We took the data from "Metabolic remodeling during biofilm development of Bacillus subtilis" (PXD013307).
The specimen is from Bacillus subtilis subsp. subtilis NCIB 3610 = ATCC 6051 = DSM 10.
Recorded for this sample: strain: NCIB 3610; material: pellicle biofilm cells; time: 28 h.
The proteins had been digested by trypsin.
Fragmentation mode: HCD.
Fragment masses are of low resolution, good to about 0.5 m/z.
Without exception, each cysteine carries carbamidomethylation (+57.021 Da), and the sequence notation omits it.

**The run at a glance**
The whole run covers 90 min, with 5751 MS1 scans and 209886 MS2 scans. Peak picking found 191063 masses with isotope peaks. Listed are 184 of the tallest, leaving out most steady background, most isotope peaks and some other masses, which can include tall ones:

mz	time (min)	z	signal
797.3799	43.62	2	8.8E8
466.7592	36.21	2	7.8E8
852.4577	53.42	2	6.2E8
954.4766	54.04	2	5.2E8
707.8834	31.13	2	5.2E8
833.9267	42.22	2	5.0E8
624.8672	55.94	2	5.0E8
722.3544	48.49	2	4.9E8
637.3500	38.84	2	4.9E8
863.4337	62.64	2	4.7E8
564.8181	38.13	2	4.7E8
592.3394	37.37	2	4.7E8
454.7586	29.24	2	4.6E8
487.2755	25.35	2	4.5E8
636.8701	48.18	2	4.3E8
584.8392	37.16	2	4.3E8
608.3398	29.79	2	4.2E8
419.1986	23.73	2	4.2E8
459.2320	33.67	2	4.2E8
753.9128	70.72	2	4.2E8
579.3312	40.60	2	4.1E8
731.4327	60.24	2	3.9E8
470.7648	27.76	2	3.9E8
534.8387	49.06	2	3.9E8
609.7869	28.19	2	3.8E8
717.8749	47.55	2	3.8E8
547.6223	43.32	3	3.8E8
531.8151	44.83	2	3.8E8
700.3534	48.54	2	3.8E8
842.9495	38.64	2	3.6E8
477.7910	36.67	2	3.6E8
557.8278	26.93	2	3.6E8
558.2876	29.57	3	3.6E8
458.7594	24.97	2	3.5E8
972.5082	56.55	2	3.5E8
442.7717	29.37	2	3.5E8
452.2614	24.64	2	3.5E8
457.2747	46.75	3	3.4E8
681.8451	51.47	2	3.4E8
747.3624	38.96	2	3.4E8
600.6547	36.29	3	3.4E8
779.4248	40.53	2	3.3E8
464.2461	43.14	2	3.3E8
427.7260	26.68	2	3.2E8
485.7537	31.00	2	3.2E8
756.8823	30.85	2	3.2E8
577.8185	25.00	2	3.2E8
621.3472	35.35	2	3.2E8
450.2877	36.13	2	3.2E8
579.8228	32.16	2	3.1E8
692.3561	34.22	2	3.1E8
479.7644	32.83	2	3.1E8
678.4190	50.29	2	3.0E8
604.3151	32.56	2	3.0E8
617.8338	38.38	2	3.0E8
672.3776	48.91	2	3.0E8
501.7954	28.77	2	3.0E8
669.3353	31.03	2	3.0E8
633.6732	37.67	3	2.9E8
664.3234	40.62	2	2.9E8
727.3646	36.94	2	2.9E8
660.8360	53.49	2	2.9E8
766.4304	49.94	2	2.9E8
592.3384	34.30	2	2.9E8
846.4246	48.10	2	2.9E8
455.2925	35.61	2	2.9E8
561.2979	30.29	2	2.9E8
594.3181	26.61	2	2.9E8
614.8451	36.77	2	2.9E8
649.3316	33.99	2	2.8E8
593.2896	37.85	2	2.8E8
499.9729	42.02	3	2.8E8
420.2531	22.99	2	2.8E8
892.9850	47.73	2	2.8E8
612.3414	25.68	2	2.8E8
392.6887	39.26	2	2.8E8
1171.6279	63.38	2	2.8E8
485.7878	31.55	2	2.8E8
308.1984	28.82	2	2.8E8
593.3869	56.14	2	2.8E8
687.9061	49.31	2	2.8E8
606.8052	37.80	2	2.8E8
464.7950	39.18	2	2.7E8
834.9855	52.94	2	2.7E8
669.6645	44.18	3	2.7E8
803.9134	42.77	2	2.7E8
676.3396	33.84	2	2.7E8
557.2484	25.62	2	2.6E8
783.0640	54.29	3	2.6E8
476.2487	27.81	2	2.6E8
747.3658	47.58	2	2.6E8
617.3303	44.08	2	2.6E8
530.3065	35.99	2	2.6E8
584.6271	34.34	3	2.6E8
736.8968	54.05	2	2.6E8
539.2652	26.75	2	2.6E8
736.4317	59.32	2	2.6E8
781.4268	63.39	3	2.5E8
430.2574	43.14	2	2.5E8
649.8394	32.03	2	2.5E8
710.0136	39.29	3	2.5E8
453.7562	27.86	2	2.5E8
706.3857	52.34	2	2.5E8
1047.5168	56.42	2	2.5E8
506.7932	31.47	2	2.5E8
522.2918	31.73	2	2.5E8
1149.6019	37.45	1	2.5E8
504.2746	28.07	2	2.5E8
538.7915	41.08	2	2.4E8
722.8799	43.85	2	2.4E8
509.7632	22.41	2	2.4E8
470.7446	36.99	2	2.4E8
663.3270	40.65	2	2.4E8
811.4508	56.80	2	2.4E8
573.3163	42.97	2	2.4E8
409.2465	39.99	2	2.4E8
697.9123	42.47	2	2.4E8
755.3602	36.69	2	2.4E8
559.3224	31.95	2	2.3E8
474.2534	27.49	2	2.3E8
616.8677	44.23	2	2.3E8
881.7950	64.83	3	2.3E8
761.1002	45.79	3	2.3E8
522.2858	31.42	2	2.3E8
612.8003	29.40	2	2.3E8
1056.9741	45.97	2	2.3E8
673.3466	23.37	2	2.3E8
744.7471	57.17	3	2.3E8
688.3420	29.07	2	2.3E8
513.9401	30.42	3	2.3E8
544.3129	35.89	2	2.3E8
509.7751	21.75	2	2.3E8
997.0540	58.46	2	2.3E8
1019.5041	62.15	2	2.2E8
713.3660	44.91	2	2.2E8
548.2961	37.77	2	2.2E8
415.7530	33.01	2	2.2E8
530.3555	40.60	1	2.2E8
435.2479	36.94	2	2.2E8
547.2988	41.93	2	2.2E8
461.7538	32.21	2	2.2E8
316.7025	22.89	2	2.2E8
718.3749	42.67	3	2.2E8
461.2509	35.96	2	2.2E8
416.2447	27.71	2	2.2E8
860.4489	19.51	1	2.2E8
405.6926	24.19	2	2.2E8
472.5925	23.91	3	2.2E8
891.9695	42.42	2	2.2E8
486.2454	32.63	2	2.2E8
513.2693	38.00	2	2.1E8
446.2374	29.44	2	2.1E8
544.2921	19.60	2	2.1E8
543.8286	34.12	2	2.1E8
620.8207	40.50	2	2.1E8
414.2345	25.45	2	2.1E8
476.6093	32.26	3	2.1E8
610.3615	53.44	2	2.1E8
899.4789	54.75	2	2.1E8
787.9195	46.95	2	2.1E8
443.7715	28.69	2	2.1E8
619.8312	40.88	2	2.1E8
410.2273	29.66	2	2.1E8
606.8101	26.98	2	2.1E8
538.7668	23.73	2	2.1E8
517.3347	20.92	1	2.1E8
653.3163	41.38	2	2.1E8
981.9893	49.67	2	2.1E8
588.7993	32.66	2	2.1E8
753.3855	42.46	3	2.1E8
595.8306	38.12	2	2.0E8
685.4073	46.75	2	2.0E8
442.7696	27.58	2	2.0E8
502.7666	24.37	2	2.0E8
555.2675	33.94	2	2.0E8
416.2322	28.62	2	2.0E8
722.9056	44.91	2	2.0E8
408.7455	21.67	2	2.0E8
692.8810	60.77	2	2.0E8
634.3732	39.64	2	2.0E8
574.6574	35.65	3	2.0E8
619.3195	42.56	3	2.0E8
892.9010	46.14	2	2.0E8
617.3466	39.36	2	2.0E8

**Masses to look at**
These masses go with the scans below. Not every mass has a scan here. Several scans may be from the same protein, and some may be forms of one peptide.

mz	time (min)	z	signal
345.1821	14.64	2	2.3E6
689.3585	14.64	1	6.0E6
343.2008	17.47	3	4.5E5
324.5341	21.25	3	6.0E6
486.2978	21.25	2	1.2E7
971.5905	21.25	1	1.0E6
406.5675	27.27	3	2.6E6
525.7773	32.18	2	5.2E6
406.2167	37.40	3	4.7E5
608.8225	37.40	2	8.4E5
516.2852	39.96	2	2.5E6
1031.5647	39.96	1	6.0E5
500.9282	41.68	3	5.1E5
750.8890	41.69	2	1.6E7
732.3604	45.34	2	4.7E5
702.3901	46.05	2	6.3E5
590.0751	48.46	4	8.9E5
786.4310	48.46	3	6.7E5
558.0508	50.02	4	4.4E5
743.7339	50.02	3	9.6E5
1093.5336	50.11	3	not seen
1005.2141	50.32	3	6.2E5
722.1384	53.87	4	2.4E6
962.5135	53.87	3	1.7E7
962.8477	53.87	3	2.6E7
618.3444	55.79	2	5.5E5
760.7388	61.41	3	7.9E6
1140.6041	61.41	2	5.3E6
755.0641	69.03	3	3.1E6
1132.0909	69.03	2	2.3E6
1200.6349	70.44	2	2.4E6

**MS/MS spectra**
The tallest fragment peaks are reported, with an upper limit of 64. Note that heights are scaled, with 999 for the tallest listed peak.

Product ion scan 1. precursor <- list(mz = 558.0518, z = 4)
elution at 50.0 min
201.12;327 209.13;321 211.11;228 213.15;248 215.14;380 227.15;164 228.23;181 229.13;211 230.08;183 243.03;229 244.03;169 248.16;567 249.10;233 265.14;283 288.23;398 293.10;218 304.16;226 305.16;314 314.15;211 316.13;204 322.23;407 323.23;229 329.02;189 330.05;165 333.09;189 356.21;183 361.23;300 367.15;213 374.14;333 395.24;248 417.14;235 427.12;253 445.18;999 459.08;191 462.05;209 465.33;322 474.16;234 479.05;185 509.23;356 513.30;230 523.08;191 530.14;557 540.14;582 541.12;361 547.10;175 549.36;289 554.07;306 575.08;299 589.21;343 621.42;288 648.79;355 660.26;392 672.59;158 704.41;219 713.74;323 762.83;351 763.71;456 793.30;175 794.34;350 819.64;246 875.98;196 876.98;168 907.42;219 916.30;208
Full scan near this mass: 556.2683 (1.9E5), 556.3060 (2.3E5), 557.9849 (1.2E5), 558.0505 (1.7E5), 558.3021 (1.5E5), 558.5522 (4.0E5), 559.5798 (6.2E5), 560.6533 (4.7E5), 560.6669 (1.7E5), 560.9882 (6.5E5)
Putative IDs:
1) WYELIVEHKEELADLITK - 99%
Peak assignments:
y2	248.16
a2	322.23
y3	361.23
y4	474.16
b3	479.05
y13^3+	509.23
y5	589.21
y11^2+	648.79
y6	660.26
y12^2+	713.74
y13^2+	762.83
y14^2+	819.64
y15^2+	875.98

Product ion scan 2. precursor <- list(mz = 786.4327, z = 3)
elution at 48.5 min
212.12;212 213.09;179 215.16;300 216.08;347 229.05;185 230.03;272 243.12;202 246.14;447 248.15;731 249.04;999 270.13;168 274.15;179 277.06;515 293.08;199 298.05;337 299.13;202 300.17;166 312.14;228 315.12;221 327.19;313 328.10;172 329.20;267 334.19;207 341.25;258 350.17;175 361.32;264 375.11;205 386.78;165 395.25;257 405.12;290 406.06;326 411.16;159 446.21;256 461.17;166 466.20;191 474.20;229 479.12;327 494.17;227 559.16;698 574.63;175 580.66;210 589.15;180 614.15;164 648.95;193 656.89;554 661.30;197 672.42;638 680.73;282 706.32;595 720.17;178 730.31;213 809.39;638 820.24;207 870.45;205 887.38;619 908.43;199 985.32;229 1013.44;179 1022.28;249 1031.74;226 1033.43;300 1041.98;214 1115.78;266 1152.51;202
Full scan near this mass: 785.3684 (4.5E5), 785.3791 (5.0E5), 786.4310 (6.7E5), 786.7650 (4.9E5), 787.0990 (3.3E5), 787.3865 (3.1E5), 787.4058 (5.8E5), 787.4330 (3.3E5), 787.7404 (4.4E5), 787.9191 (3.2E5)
Compared with scan 1, the neutral mass is about 128.10 Da heavier. Recurring here: that scan's y2, y3, y4 and y11^2+.
Putative IDs:
1) KWYELIVEHKEELADLITK - 98%
Peak assignments:
y2	248.15
b2	315.12
y3	361.32
b3-NH3	461.17
y4	474.20
y10^2+	580.66
y5 or b4-H2O	589.15
y11^2+	648.95
y17^2+	1022.28
y9	1031.74

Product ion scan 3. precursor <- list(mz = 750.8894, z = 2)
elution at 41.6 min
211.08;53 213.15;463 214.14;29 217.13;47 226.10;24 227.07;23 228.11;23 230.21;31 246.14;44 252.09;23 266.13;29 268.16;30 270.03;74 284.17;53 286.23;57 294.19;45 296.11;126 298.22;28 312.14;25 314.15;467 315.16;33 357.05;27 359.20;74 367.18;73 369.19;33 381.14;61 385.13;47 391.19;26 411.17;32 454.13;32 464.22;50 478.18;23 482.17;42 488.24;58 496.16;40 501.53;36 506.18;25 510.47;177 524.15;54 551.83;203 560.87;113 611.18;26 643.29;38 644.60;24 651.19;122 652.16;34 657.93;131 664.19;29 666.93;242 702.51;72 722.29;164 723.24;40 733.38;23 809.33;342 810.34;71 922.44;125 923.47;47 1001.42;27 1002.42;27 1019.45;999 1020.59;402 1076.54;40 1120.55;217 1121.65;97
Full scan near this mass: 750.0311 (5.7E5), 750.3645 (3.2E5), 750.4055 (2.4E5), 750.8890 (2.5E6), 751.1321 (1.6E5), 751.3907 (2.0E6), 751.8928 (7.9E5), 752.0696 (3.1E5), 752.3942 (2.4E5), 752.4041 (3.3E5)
Putative IDs:
1) PAPDTPLSAYELAR - 99%
Peak assignments:
y2	246.14
b3	266.13
y3	359.20
b4	381.14
a5	454.13
b5-H2O	464.22
b5	482.17
y4	488.24
y9^2+	510.47
y10-H2O^2+	551.83
y10^2+	560.87
y5	651.19
y5 13C	652.16
y12-H2O^2+	657.93
y12^2+	666.93
y6	722.29
y6 13C	723.24
y7	809.33
y7 13C	810.34
y8	922.44
y8 13C	923.47
y9-H2O	1001.42
y9	1019.45
y9 13C	1020.59
y10	1120.55
y10 13C	1121.65

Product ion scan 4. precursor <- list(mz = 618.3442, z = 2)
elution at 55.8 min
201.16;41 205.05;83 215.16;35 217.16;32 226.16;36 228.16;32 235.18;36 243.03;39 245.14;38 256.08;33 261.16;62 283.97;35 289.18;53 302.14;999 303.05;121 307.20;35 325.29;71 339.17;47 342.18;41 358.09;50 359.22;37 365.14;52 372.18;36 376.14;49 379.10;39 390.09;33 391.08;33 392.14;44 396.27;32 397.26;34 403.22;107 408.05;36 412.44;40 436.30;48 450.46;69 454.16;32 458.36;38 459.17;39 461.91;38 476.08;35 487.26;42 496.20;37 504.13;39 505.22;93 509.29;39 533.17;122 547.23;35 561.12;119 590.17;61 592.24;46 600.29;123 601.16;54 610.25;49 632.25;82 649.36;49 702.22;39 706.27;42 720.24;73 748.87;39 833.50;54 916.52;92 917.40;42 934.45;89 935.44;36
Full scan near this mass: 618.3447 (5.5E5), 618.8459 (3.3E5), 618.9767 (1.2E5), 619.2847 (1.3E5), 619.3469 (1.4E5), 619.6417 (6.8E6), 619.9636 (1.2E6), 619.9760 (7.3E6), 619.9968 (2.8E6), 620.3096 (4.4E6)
Putative IDs:
1) QPVGPVAAITPW - 99%
Peak assignments:
y1	205.05
b2	226.16
y2	302.14
b3-H2O	307.20
b4-NH3	365.14
y3	403.22
b7-NH3	632.25
b7	649.36
b9	833.50
b10-H2O	916.52
b10-H2O 13C	917.40
b10	934.45
b10 13C	935.44

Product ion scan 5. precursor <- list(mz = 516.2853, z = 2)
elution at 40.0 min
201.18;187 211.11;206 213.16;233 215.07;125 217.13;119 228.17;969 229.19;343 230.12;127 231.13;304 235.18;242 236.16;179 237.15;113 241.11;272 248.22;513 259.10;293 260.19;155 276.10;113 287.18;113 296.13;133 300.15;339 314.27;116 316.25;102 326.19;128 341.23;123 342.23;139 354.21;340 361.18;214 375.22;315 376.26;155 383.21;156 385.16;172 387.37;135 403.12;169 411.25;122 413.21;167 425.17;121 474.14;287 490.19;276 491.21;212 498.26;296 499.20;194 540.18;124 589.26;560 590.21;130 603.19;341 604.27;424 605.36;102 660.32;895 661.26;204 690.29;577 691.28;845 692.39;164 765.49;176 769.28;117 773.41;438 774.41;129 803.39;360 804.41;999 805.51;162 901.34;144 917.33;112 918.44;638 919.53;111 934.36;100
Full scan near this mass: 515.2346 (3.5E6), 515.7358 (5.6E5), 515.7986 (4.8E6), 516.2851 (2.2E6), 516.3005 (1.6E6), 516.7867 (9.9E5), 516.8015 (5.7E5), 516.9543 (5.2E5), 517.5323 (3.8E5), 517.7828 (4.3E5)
Compared with scan 1, this peptide measures about 1197.62 Da lighter. Recurring here: scan 1's y2, y3, y4, y5 and y6.
Putative IDs:
1) EELADLITK - 99%
Peak assignments:
a2	231.13
b2-H2O	241.11
y2	248.22
b2	259.10
b3-H2O	354.21
y3	361.18
y7^2+	387.37
b4-H2O	425.17
y4	474.14
b5-H2O	540.18
y5	589.26
y5 13C	590.21
y6	660.32
y6 13C	661.26
y7	773.41
y7 13C	774.41

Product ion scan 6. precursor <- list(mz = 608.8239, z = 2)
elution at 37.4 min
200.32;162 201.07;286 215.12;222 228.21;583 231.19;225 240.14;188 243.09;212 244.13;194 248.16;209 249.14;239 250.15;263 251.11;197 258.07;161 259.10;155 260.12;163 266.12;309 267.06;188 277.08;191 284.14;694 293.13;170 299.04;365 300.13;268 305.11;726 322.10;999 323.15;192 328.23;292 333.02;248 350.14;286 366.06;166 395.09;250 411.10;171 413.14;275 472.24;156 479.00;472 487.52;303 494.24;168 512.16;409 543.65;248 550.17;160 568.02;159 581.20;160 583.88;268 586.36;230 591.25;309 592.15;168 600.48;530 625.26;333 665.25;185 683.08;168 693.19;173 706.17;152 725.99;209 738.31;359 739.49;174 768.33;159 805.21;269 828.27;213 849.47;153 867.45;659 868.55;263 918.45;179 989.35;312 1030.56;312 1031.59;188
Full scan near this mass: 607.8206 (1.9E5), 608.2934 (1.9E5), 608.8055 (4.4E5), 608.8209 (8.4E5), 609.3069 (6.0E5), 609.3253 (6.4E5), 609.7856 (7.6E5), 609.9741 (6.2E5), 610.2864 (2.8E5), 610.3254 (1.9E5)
Putative IDs:
1) WYELIVEHK - 99%
Peak assignments:
y2-H2O	266.12
y2	284.14
a2	322.10
b2	350.14
y3-H2O	395.09
y3	413.14
b3	479.00
y4-H2O	494.24
y4	512.16
y5	625.26
y6	738.31
y6 13C	739.49
y7	867.45
y7 13C	868.55
y8	1030.56
y8 13C	1031.59

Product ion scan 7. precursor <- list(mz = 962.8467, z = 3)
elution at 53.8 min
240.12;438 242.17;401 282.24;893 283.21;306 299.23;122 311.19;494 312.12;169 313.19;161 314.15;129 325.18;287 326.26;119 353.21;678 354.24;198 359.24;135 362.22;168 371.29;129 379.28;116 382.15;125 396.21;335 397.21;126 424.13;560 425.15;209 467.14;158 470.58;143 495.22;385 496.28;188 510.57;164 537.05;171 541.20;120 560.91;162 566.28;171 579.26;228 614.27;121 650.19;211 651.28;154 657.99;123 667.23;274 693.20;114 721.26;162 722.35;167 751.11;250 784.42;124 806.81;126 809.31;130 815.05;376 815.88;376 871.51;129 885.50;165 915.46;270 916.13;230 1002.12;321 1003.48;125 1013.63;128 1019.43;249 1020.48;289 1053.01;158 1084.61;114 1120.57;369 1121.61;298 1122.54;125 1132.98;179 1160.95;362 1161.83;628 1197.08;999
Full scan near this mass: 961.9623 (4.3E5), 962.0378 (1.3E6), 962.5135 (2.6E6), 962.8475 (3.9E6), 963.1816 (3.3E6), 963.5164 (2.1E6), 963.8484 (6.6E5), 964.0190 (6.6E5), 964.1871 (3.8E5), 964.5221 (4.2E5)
Putative IDs:
1) AAPALAAGCTFIIKPAPDTPLSAYELAR isolated at M+1 - 85%
2) something unlisted - 15%
Peak assignments:
b3	240.12
b4	311.19
y3	359.24
a5	396.21
b5	424.13
b5 13C	425.15
b6	495.22
y10^2+	560.91
b7	566.28
y5	651.28
y6	722.35
y14^2+	751.11
y7	809.31
y15^2+	815.05
y16^2+	871.51
y26^3+	915.46
a11	1003.48
y9	1019.43
y10	1120.57
y10 13C	1121.61
y21^2+	1160.95

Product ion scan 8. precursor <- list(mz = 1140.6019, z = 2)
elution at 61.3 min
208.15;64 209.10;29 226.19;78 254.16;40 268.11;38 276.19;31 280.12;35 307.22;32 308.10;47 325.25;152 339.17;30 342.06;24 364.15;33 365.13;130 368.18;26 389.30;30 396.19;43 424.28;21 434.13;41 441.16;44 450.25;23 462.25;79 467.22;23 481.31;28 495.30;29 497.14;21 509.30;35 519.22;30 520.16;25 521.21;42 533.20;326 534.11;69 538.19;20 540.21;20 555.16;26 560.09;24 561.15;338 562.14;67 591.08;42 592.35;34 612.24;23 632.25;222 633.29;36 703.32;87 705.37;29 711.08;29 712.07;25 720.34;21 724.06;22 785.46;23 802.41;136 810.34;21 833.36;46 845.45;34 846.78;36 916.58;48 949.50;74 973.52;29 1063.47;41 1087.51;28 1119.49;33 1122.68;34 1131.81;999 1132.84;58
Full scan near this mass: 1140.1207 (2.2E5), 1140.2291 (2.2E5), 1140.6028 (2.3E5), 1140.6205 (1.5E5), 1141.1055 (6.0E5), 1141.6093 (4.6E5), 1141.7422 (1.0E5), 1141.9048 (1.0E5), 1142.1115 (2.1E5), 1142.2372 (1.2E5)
Putative IDs:
1) QPVGPVAAITPWNFPNAMITR - 99%
Peak assignments:
b2-H2O	208.15
b2	226.19
y2	276.19
b3-H2O	307.22
b3-NH3	308.10
b3	325.25
b4-H2O	364.15
b4-NH3	365.13
y3	389.30
b5-NH3	462.25
b6-NH3	561.15
b6-NH3 13C	562.14
b7-NH3	632.25
b7-NH3 13C	633.29
b8-NH3	703.32
y6	705.37
b8	720.34
y7-NH3	785.46
y7	802.41
b9	833.36
b10-H2O	916.58
y8	949.50
y9	1063.47
prec-H2O^2+	1131.81

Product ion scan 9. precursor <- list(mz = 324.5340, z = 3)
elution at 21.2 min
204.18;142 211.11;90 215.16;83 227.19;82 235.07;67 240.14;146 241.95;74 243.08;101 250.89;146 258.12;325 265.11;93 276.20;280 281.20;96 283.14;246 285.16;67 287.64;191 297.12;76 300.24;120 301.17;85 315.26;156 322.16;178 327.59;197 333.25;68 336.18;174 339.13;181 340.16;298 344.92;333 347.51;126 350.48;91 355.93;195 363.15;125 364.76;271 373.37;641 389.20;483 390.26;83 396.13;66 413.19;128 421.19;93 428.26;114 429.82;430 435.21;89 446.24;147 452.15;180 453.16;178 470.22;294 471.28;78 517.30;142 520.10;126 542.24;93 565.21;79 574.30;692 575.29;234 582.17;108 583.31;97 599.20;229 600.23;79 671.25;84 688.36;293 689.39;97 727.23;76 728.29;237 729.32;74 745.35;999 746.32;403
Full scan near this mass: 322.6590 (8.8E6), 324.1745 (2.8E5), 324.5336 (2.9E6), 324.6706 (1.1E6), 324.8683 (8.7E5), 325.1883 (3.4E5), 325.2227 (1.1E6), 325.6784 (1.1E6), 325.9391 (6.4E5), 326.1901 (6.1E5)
Putative IDs:
1) ILGNGKLEK - 99%
Peak assignments:
b2	227.19
y2-H2O	258.12
y2	276.20
y5^2+	287.64
y6^2+	344.92
y7^2+	373.37
y3	389.20
y3 13C	390.26
b8^2+	413.19
y8^2+	429.82
y4	517.30
y5	574.30
y5 13C	575.29
y6	688.36
y6 13C	689.39
y7	745.35
y7 13C	746.32

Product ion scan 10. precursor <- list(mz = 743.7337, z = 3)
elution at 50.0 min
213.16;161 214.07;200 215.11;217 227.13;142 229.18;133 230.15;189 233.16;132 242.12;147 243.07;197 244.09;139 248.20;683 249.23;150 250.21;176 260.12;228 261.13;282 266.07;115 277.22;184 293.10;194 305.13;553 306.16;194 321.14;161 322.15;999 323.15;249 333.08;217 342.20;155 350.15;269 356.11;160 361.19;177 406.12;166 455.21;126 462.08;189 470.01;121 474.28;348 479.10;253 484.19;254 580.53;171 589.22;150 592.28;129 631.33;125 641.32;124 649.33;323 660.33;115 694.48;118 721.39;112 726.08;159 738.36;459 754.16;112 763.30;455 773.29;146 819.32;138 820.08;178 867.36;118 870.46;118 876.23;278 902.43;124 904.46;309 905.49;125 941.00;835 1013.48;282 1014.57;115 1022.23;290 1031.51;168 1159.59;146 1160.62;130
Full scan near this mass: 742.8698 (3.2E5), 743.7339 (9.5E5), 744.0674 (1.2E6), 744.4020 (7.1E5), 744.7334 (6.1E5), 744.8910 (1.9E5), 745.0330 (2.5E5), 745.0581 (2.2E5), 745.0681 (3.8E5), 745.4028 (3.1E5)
Same neutral mass as scan 1, at another charge and at about the same time. The peaks in common include that scan's y2, y3, y4, y5, y6, y13^2+, y14^2+ and y15^2+.
Putative IDs:
1) WYELIVEHKEELADLITK - 99%
Peak assignments:
y2-H2O	230.15
y2	248.20
a2	322.15
b2	350.15
y3	361.19
y4	474.28
b3	479.10
y10^2+	580.53
y5	589.22
b4	592.28
y11^2+	649.33
y6	660.33
y13^2+	763.30
y7	773.29
y14^2+	819.32
y15^2+	876.23
y8	902.43
y16^2+	941.00
y17^2+	1022.23
y9	1031.51
y10	1159.59
y10 13C	1160.62

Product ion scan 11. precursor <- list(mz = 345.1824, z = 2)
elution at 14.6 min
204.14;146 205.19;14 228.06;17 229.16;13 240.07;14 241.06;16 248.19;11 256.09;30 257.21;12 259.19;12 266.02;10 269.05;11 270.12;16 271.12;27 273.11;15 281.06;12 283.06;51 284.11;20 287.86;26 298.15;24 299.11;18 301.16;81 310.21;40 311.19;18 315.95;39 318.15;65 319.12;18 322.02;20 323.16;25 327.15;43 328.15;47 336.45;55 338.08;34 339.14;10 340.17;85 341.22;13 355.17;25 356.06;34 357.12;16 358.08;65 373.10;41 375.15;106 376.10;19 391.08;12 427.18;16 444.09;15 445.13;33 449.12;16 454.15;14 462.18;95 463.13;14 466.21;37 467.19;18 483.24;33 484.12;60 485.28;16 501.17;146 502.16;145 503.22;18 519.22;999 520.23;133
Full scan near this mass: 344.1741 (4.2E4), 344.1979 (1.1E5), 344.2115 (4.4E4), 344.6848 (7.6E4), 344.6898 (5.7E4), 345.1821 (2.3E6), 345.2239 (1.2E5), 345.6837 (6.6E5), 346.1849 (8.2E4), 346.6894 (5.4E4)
Putative IDs:
1) GIGSGNGK - 99%
Peak assignments:
y2	204.14
y3-NH3	301.16
y3	318.15
y4	375.15
y4 13C	376.10
y5	462.18
y5 13C	463.13
y6-H2O	501.17
y6	519.22
y6 13C	520.23

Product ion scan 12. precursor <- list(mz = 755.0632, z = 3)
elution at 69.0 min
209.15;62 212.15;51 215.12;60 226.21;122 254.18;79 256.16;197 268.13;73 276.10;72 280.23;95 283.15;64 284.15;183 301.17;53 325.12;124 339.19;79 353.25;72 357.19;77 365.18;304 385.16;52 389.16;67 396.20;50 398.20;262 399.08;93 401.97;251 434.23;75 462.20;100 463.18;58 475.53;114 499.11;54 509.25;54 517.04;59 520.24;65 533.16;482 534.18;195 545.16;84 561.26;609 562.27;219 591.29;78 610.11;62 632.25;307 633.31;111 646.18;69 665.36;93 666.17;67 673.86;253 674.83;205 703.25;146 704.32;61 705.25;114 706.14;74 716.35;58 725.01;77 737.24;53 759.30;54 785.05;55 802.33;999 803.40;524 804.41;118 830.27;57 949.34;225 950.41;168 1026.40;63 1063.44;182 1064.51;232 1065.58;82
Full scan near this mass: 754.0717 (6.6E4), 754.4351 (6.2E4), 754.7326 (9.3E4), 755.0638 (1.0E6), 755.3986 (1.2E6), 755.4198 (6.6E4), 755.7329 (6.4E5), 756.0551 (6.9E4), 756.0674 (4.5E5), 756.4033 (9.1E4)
Compared with scan 8, the neutral mass is about 17.02 Da lighter. Recurring here: scan 8's y2, y3, y6, y7, y8 and y9. Moved by the same mass: that scan's b2 to 209.15, b8 to 703.25.
Putative IDs:
1) [-17.0265]-QPVGPVAAITPWNFPNAMITR - 99%
Peak assignments:
b2	209.15
y2	276.10
y6^2+	353.25
b4	365.18
y3	389.16
b5	462.20
y4	520.24
b6	561.26
b6 13C	562.27
y5	591.29
b7	632.25
b7 13C	633.31
y11^2+	673.86
b8	703.25
b8 13C	704.32
y6	705.25
y7	802.33
y7 13C	803.40
y8	949.34
y8 13C	950.41
y9	1063.44

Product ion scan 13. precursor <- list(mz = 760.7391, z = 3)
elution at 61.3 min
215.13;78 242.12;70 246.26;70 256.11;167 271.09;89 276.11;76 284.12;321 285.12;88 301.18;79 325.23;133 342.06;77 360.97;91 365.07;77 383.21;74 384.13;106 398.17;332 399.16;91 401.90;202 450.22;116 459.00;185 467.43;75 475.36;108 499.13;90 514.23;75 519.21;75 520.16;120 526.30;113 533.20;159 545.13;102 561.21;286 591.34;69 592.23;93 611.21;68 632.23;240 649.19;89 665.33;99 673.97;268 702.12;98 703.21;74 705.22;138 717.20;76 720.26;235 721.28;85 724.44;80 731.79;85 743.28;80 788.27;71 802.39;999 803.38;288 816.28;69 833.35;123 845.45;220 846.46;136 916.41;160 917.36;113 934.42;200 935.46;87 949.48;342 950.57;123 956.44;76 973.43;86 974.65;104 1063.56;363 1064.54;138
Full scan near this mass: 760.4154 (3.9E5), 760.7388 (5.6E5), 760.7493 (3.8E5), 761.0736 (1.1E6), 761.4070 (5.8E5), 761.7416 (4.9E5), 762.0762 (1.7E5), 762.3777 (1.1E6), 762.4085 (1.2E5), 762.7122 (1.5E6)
The same neutral mass as scan 8, at another charge and at about the same time. Shared peaks include that scan's b8, b9, y2, y6, y7, y8 and y9.
Putative IDs:
1) QPVGPVAAITPWNFPNAMITR - 99%
Peak assignments:
y2	276.11
b3 or b7^2+	325.23
b4-NH3	365.07
y8^2+	475.36
y4	520.16
b6-NH3	561.21
y5	591.34
b7-NH3	632.23
b7	649.19
y11^2+	673.97
y6	705.22
b8	720.26
b8 13C	721.28
y12^2+	724.44
b15^2+	788.27
y7	802.39
y7 13C	803.38
b9	833.35
b16^2+	845.45
b10-H2O	916.41
b10-H2O 13C	917.36
b10	934.42
b10 13C	935.46
y8	949.48
y8 13C	950.57
y9	1063.56
y9 13C	1064.54

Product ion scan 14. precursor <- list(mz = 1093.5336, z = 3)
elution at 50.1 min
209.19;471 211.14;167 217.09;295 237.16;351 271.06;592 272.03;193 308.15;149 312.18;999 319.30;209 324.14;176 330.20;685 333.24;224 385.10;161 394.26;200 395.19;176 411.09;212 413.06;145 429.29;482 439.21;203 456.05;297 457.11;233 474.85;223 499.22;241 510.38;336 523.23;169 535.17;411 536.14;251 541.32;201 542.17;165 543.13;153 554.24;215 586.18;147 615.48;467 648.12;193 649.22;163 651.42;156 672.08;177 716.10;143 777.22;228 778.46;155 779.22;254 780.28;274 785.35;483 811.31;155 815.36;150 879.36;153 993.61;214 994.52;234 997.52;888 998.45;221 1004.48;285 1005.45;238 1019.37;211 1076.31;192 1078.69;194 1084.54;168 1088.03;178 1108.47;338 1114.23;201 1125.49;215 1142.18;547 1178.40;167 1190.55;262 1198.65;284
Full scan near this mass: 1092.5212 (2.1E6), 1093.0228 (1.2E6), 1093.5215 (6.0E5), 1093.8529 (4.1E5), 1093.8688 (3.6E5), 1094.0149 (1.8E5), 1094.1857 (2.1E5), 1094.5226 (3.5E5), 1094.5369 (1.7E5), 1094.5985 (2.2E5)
Putative IDs:
1) HVSMELGGHAPLIVDEDADIDLAVEQAM[+15.9949]ASK isolated at M+1 - 99%
Peak assignments:
a2	209.19
y2-NH3	217.09
b2	237.16
b3	324.14
b9^2+	474.85
b10^2+	510.38
y5	523.23
b12^2+	615.48
y6	651.42
b13^2+	672.08
b15^2+	779.22
y7	780.28
b8	811.31
y8	879.36
b10	1019.37
b21^2+	1108.47
y11	1178.40

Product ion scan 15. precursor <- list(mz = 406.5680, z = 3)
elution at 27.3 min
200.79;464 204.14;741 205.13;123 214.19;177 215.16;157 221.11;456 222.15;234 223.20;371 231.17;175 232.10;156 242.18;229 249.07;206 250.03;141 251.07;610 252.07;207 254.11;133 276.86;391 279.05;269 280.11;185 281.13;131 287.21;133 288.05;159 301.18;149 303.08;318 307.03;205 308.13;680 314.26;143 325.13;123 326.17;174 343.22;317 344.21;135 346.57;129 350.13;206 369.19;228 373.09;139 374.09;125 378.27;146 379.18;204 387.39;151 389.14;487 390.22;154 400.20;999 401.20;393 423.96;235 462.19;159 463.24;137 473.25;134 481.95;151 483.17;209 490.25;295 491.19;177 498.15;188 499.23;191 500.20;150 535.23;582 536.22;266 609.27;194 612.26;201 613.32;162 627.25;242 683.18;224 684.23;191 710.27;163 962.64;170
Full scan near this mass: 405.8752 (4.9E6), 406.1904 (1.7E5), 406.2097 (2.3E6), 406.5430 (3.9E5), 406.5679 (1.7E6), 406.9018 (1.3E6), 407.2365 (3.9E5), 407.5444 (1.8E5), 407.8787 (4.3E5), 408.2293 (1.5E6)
Putative IDs:
1) KITFT[-18.0106]GSTPVGK - 35%
2) KITFTGST[-18.0106]PVGK - 35%
3) KITFTGS[-18.0106]TPVGK - 15%
4) something unlisted - 15%
Same sequence; the site is what is uncertain.
Peak assignments for the leading candidate:
y4^2+	200.79
y2	204.14
a2	214.19
b2	242.18
y5^2+	251.07
b5^2+	287.21
y3	303.08
b3-NH3	326.17
b3	343.22
y4	400.20
b4-NH3	473.25
b4	490.25

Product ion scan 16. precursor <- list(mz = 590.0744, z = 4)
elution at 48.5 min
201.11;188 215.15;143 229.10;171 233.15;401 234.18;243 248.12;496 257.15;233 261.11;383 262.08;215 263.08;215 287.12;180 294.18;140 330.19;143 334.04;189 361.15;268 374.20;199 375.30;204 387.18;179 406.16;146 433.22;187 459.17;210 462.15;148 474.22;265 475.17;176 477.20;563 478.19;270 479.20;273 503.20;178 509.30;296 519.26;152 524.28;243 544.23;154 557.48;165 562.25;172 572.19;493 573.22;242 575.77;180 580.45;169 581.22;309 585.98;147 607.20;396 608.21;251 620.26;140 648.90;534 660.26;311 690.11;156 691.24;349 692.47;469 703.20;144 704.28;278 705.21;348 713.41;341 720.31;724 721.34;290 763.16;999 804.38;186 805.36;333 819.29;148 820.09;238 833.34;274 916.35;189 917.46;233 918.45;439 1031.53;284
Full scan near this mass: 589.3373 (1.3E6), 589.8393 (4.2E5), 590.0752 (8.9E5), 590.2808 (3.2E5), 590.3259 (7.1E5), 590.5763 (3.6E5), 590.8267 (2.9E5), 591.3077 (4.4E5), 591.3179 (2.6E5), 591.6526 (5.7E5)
Same neutral mass as scan 2, at another charge and at about the same time. Recurring here: scan 2's y2, y3, y4, y9, y10^2+ and y11^2+.
Putative IDs:
1) KWYELIVEHKEELADLITK - 99%
Peak assignments:
y2	248.12
a2	287.12
y3	361.15
y7^2+ or y10^3+	387.18
y4	474.22
y10^2+	580.45
b4	607.20
y11^2+	648.90
y6	660.26
y12-H2O^2+ or b17^3+	704.28
y12^2+	713.41
b5	720.31
b5 13C	721.34
y13^2+	763.16
b6	833.34
y9	1031.53

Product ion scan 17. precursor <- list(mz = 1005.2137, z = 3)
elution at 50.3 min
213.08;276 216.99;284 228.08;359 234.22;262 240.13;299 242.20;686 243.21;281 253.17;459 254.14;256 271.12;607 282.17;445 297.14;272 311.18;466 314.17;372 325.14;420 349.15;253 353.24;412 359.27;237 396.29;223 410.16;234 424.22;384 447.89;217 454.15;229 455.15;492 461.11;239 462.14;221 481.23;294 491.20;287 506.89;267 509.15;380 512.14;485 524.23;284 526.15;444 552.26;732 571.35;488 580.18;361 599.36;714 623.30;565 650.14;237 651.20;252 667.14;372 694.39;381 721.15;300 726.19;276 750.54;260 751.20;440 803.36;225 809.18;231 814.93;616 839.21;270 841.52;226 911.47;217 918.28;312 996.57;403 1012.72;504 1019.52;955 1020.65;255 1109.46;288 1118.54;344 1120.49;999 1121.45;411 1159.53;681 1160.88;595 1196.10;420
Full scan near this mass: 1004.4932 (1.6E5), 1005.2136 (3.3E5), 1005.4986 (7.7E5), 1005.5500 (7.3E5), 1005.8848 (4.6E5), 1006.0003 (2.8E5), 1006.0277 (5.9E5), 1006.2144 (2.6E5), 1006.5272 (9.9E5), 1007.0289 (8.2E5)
Relative to scan 3, this peptide measures about 1512.86 Da heavier. Shared peaks include that scan's y3, y5, y9 and y10.
Putative IDs:
1) KAAPALAAGCTFIIKPAPDTPLSAYELAR - 99%
Peak assignments:
y2-H2O	228.08
b3	271.12
y3	359.27
b11^2+	506.89
b6	552.26
b12^2+	580.18
b7	623.30
y5	651.20
b8	694.39
y15^2+	814.93
b17^2+	841.52
b10	911.47
y9	1019.52
y9 13C	1020.65
y10	1120.49
y10 13C	1121.45
b12	1159.53
y21^2+	1160.88
y22^2+	1196.10

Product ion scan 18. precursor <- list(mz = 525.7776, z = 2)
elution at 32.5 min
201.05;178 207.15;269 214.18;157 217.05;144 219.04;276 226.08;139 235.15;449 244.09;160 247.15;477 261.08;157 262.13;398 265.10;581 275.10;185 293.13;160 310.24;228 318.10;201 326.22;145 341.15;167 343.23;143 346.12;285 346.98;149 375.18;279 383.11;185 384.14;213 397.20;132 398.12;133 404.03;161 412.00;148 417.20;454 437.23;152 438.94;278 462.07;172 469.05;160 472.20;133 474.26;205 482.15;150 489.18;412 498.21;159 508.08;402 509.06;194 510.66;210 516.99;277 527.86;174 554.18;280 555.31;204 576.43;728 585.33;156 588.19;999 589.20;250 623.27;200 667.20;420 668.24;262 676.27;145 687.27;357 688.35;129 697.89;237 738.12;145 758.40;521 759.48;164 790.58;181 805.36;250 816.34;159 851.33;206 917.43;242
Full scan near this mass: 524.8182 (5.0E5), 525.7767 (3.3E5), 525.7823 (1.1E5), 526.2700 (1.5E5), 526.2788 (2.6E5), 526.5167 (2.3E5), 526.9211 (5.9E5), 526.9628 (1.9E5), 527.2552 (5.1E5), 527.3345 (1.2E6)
Putative IDs:
1) EYAVVNLDK - 99%
Peak assignments:
y2-H2O	244.09
y2	262.13
a2	265.10
b2-H2O	275.10
b2	293.13
b3-H2O	346.12
y3	375.18
y4-NH3	472.20
y4	489.18
prec-H2O^2+	516.99
y5	588.19
y5 13C	589.20
b6	676.27
y6	687.27
y6 13C	688.35
y7	758.40
y7 13C	759.48

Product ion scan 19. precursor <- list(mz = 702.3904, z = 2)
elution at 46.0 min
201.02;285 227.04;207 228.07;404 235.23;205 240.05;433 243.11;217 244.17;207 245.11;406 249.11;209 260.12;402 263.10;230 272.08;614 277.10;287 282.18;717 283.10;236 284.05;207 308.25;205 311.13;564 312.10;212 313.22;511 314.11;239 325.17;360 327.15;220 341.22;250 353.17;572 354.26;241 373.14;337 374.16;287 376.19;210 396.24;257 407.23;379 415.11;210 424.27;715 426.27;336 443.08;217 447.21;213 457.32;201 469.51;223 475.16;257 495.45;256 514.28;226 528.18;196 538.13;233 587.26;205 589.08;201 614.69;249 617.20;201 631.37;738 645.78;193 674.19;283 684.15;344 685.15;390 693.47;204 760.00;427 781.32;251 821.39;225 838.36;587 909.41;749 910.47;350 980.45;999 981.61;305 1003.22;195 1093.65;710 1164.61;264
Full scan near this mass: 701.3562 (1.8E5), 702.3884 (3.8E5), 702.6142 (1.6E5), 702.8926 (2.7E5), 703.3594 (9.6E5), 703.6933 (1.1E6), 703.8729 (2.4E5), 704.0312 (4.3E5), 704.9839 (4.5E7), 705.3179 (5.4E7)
Putative IDs:
1) AAPALAAGCTFIIK - 99%
Peak assignments:
b3	240.05
y2-NH3	243.11
y2	260.12
b4	311.13
y3	373.14
a5	396.24
b5	424.27
y12^2+	631.37
prec-H2O^2+	693.47
y6	781.32
y7-NH3	821.39
y7	838.36
y8	909.41
y8 13C	910.47
y9	980.45
y9 13C	981.61
y10	1093.65
y11	1164.61

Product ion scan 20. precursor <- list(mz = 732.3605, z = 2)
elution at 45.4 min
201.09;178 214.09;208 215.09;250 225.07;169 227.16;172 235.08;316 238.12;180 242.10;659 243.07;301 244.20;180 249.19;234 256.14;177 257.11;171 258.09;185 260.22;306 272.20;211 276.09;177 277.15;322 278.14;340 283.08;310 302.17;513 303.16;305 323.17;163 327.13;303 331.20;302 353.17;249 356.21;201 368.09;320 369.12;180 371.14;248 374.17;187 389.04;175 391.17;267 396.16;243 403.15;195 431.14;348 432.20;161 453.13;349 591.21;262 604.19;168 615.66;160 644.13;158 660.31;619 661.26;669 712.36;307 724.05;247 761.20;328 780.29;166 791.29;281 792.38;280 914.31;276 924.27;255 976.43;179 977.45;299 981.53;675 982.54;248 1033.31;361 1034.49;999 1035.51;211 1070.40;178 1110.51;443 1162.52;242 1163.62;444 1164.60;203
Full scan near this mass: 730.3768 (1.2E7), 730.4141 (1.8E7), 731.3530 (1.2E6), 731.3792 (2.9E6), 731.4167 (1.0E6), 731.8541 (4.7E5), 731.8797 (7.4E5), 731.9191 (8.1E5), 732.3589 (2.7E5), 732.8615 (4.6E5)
Putative IDs:
1) PGFEGGQMPLFQR - 70%
2) something unlisted - 30%
Peak assignments:
b3	302.17
y6^2+	396.16
a4	403.15
b4	431.14
y5	660.31
y6	791.29
y8	976.43
y9	1033.31
y10	1162.52

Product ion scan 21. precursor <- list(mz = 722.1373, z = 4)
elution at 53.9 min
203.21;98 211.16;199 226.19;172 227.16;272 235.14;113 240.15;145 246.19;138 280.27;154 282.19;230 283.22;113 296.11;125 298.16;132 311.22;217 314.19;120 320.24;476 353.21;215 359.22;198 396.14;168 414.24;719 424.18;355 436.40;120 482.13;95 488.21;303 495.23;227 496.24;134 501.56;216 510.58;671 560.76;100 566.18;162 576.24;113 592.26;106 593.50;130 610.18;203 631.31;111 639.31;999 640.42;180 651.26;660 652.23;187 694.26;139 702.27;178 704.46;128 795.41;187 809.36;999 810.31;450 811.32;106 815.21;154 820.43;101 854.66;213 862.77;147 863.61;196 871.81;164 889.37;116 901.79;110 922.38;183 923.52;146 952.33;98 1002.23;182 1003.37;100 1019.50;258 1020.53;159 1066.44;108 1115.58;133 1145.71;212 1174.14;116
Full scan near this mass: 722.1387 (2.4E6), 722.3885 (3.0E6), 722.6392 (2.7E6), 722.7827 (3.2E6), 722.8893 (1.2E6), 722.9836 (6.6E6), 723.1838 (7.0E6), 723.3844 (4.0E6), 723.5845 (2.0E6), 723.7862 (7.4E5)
Against scan 17, this peptide measures about 128.10 Da lighter. Recurring here: scan 17's y3, y5, y9 and y15^2+. Shifted by that mass: that scan's b6 to 424.18 (b5 here), b7 to 495.23 (b6 here), b8 to 566.18 (b7 here).
Putative IDs:
1) AAPALAAGCTFIIKPAPDTPLSAYELAR - 99%
Peak assignments:
b3	240.15
y2	246.19
b4	311.22
y3	359.22
b5	424.18
y4	488.21
b6	495.23
y9^2+	510.58
y10^2+	560.76
b7	566.18
y5	651.26
y5 13C	652.23
y7	809.36
y7 13C	810.31
y15^2+	815.21
y8	922.38
y9	1019.50
y9 13C	1020.53

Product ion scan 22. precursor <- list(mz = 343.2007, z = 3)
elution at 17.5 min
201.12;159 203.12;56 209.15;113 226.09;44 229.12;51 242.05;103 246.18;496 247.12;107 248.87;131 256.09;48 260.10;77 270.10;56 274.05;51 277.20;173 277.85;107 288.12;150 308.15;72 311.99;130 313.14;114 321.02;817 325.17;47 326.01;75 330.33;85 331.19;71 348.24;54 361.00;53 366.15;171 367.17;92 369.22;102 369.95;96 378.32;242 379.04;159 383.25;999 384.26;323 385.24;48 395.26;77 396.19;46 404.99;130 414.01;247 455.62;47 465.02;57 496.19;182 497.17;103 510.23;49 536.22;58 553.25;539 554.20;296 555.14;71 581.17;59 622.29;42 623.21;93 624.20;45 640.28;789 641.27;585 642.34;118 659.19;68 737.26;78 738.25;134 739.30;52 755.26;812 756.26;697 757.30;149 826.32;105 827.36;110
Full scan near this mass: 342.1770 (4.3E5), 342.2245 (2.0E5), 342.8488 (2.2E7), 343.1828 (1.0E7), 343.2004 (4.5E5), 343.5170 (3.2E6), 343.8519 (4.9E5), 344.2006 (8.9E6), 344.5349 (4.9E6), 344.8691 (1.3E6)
Putative IDs:
1) TVPAPTTGKR - 70%
2) something unlisted - 30%
Peak assignments:
b2	201.12
a3	270.10
y6^2+	330.33
y7^2+	366.15
b4	369.22
y8	827.36

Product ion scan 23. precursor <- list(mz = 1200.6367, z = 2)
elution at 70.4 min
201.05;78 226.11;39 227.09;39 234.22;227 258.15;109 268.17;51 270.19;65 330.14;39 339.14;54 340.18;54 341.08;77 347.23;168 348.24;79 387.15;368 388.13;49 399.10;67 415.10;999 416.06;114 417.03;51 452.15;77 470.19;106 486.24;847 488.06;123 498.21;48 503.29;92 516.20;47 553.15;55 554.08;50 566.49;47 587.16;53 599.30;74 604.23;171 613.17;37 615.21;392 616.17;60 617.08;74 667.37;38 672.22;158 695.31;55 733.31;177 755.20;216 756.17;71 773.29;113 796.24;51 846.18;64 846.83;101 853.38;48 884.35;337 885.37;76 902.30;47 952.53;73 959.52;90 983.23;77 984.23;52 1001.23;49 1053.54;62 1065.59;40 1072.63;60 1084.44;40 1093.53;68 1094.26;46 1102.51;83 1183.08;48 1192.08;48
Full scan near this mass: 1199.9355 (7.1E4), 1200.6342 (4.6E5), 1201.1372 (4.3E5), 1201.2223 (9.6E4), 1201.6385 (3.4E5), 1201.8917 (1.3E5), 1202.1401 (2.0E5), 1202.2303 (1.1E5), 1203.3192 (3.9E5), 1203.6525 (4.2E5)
Putative IDs:
1) LN[-17.0265]GFAEGTEVTPELLLETGVISK - 70%
2) something unlisted - 30%
Peak assignments:
y2	234.22
b3	268.17
y3-NH3	330.14
y3	347.23
a4	387.15
b4	415.10
b4 13C	416.06
b5	486.24
y5	503.29
y6	604.23
b6	615.21
b6 13C	616.17
b7	672.22
y7	733.31
b8-H2O	755.20
b8-H2O 13C	756.17
b8	773.29
b9-H2O	884.35
b9	902.30
y9	959.52
y10	1072.63
b11-H2O	1084.44
b11	1102.51

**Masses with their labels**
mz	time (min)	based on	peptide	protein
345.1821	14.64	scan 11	GIGSGNGK	rplO
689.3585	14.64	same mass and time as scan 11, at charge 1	GIGSGNGK	rplO
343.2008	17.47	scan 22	TVPAPTTGKR (uncertain)	gabD, if the peptide is right
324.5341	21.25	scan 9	ILGNGKLEK	rplO
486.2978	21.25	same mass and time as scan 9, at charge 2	ILGNGKLEK	rplO
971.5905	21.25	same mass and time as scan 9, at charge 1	ILGNGKLEK	rplO
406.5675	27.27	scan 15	KITFT[-18.0106]GSTPVGK (site uncertain)	gabD
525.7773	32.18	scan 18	EYAVVNLDK	rplO
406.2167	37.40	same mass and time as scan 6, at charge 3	WYELIVEHK	gabD
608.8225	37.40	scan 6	WYELIVEHK	gabD
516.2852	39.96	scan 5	EELADLITK	gabD
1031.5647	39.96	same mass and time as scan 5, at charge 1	EELADLITK	gabD
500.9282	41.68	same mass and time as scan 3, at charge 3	PAPDTPLSAYELAR	gabD
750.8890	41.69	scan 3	PAPDTPLSAYELAR	gabD
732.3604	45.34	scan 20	PGFEGGQMPLFQR (uncertain)	rplO, if the peptide is right
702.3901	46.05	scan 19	AAPALAAGCTFIIK	gabD
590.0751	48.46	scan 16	KWYELIVEHKEELADLITK	gabD
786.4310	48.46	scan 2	KWYELIVEHKEELADLITK	gabD
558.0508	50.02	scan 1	WYELIVEHKEELADLITK	gabD
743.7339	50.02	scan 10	WYELIVEHKEELADLITK	gabD
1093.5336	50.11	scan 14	HVSMELGGHAPLIVDEDADIDLAVEQAM[+15.9949]ASK isolated at M+1	gabD
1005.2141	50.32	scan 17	KAAPALAAGCTFIIKPAPDTPLSAYELAR	gabD
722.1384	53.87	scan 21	AAPALAAGCTFIIKPAPDTPLSAYELAR	gabD
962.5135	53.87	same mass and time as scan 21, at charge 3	AAPALAAGCTFIIKPAPDTPLSAYELAR	gabD
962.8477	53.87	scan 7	AAPALAAGCTFIIKPAPDTPLSAYELAR isolated at M+1	gabD
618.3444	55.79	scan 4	QPVGPVAAITPW	gabD
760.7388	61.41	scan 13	QPVGPVAAITPWNFPNAMITR	gabD
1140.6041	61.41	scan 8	QPVGPVAAITPWNFPNAMITR	gabD
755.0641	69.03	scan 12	[-17.0265]-QPVGPVAAITPWNFPNAMITR	gabD
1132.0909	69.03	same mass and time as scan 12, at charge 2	[-17.0265]-QPVGPVAAITPWNFPNAMITR	gabD
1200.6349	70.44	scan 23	LN[-17.0265]GFAEGTEVTPELLLETGVISK (uncertain)	rplO, if the peptide is right

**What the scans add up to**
- Scans 1, 2, 3, 4, 5, 6, 7, 8, 10, 12, 13, 14, 15, 16, 17, 19 and 21: 12 peptides of Succinate-semialdehyde dehydrogenase [NADP(+)] (gabD, P94428). These scans cover residues 55-73, 122-171, 205-216 and 228-258 of its 462 residues. Scan 22 may belong here too.
- Scans 9, 11 and 18: 3 peptides of Large ribosomal subunit protein uL15 (rplO, P19946). These scans cover residues 22-29, 73-81 and 111-119 of its 146 residues. Scans 20 and 23 may belong here too.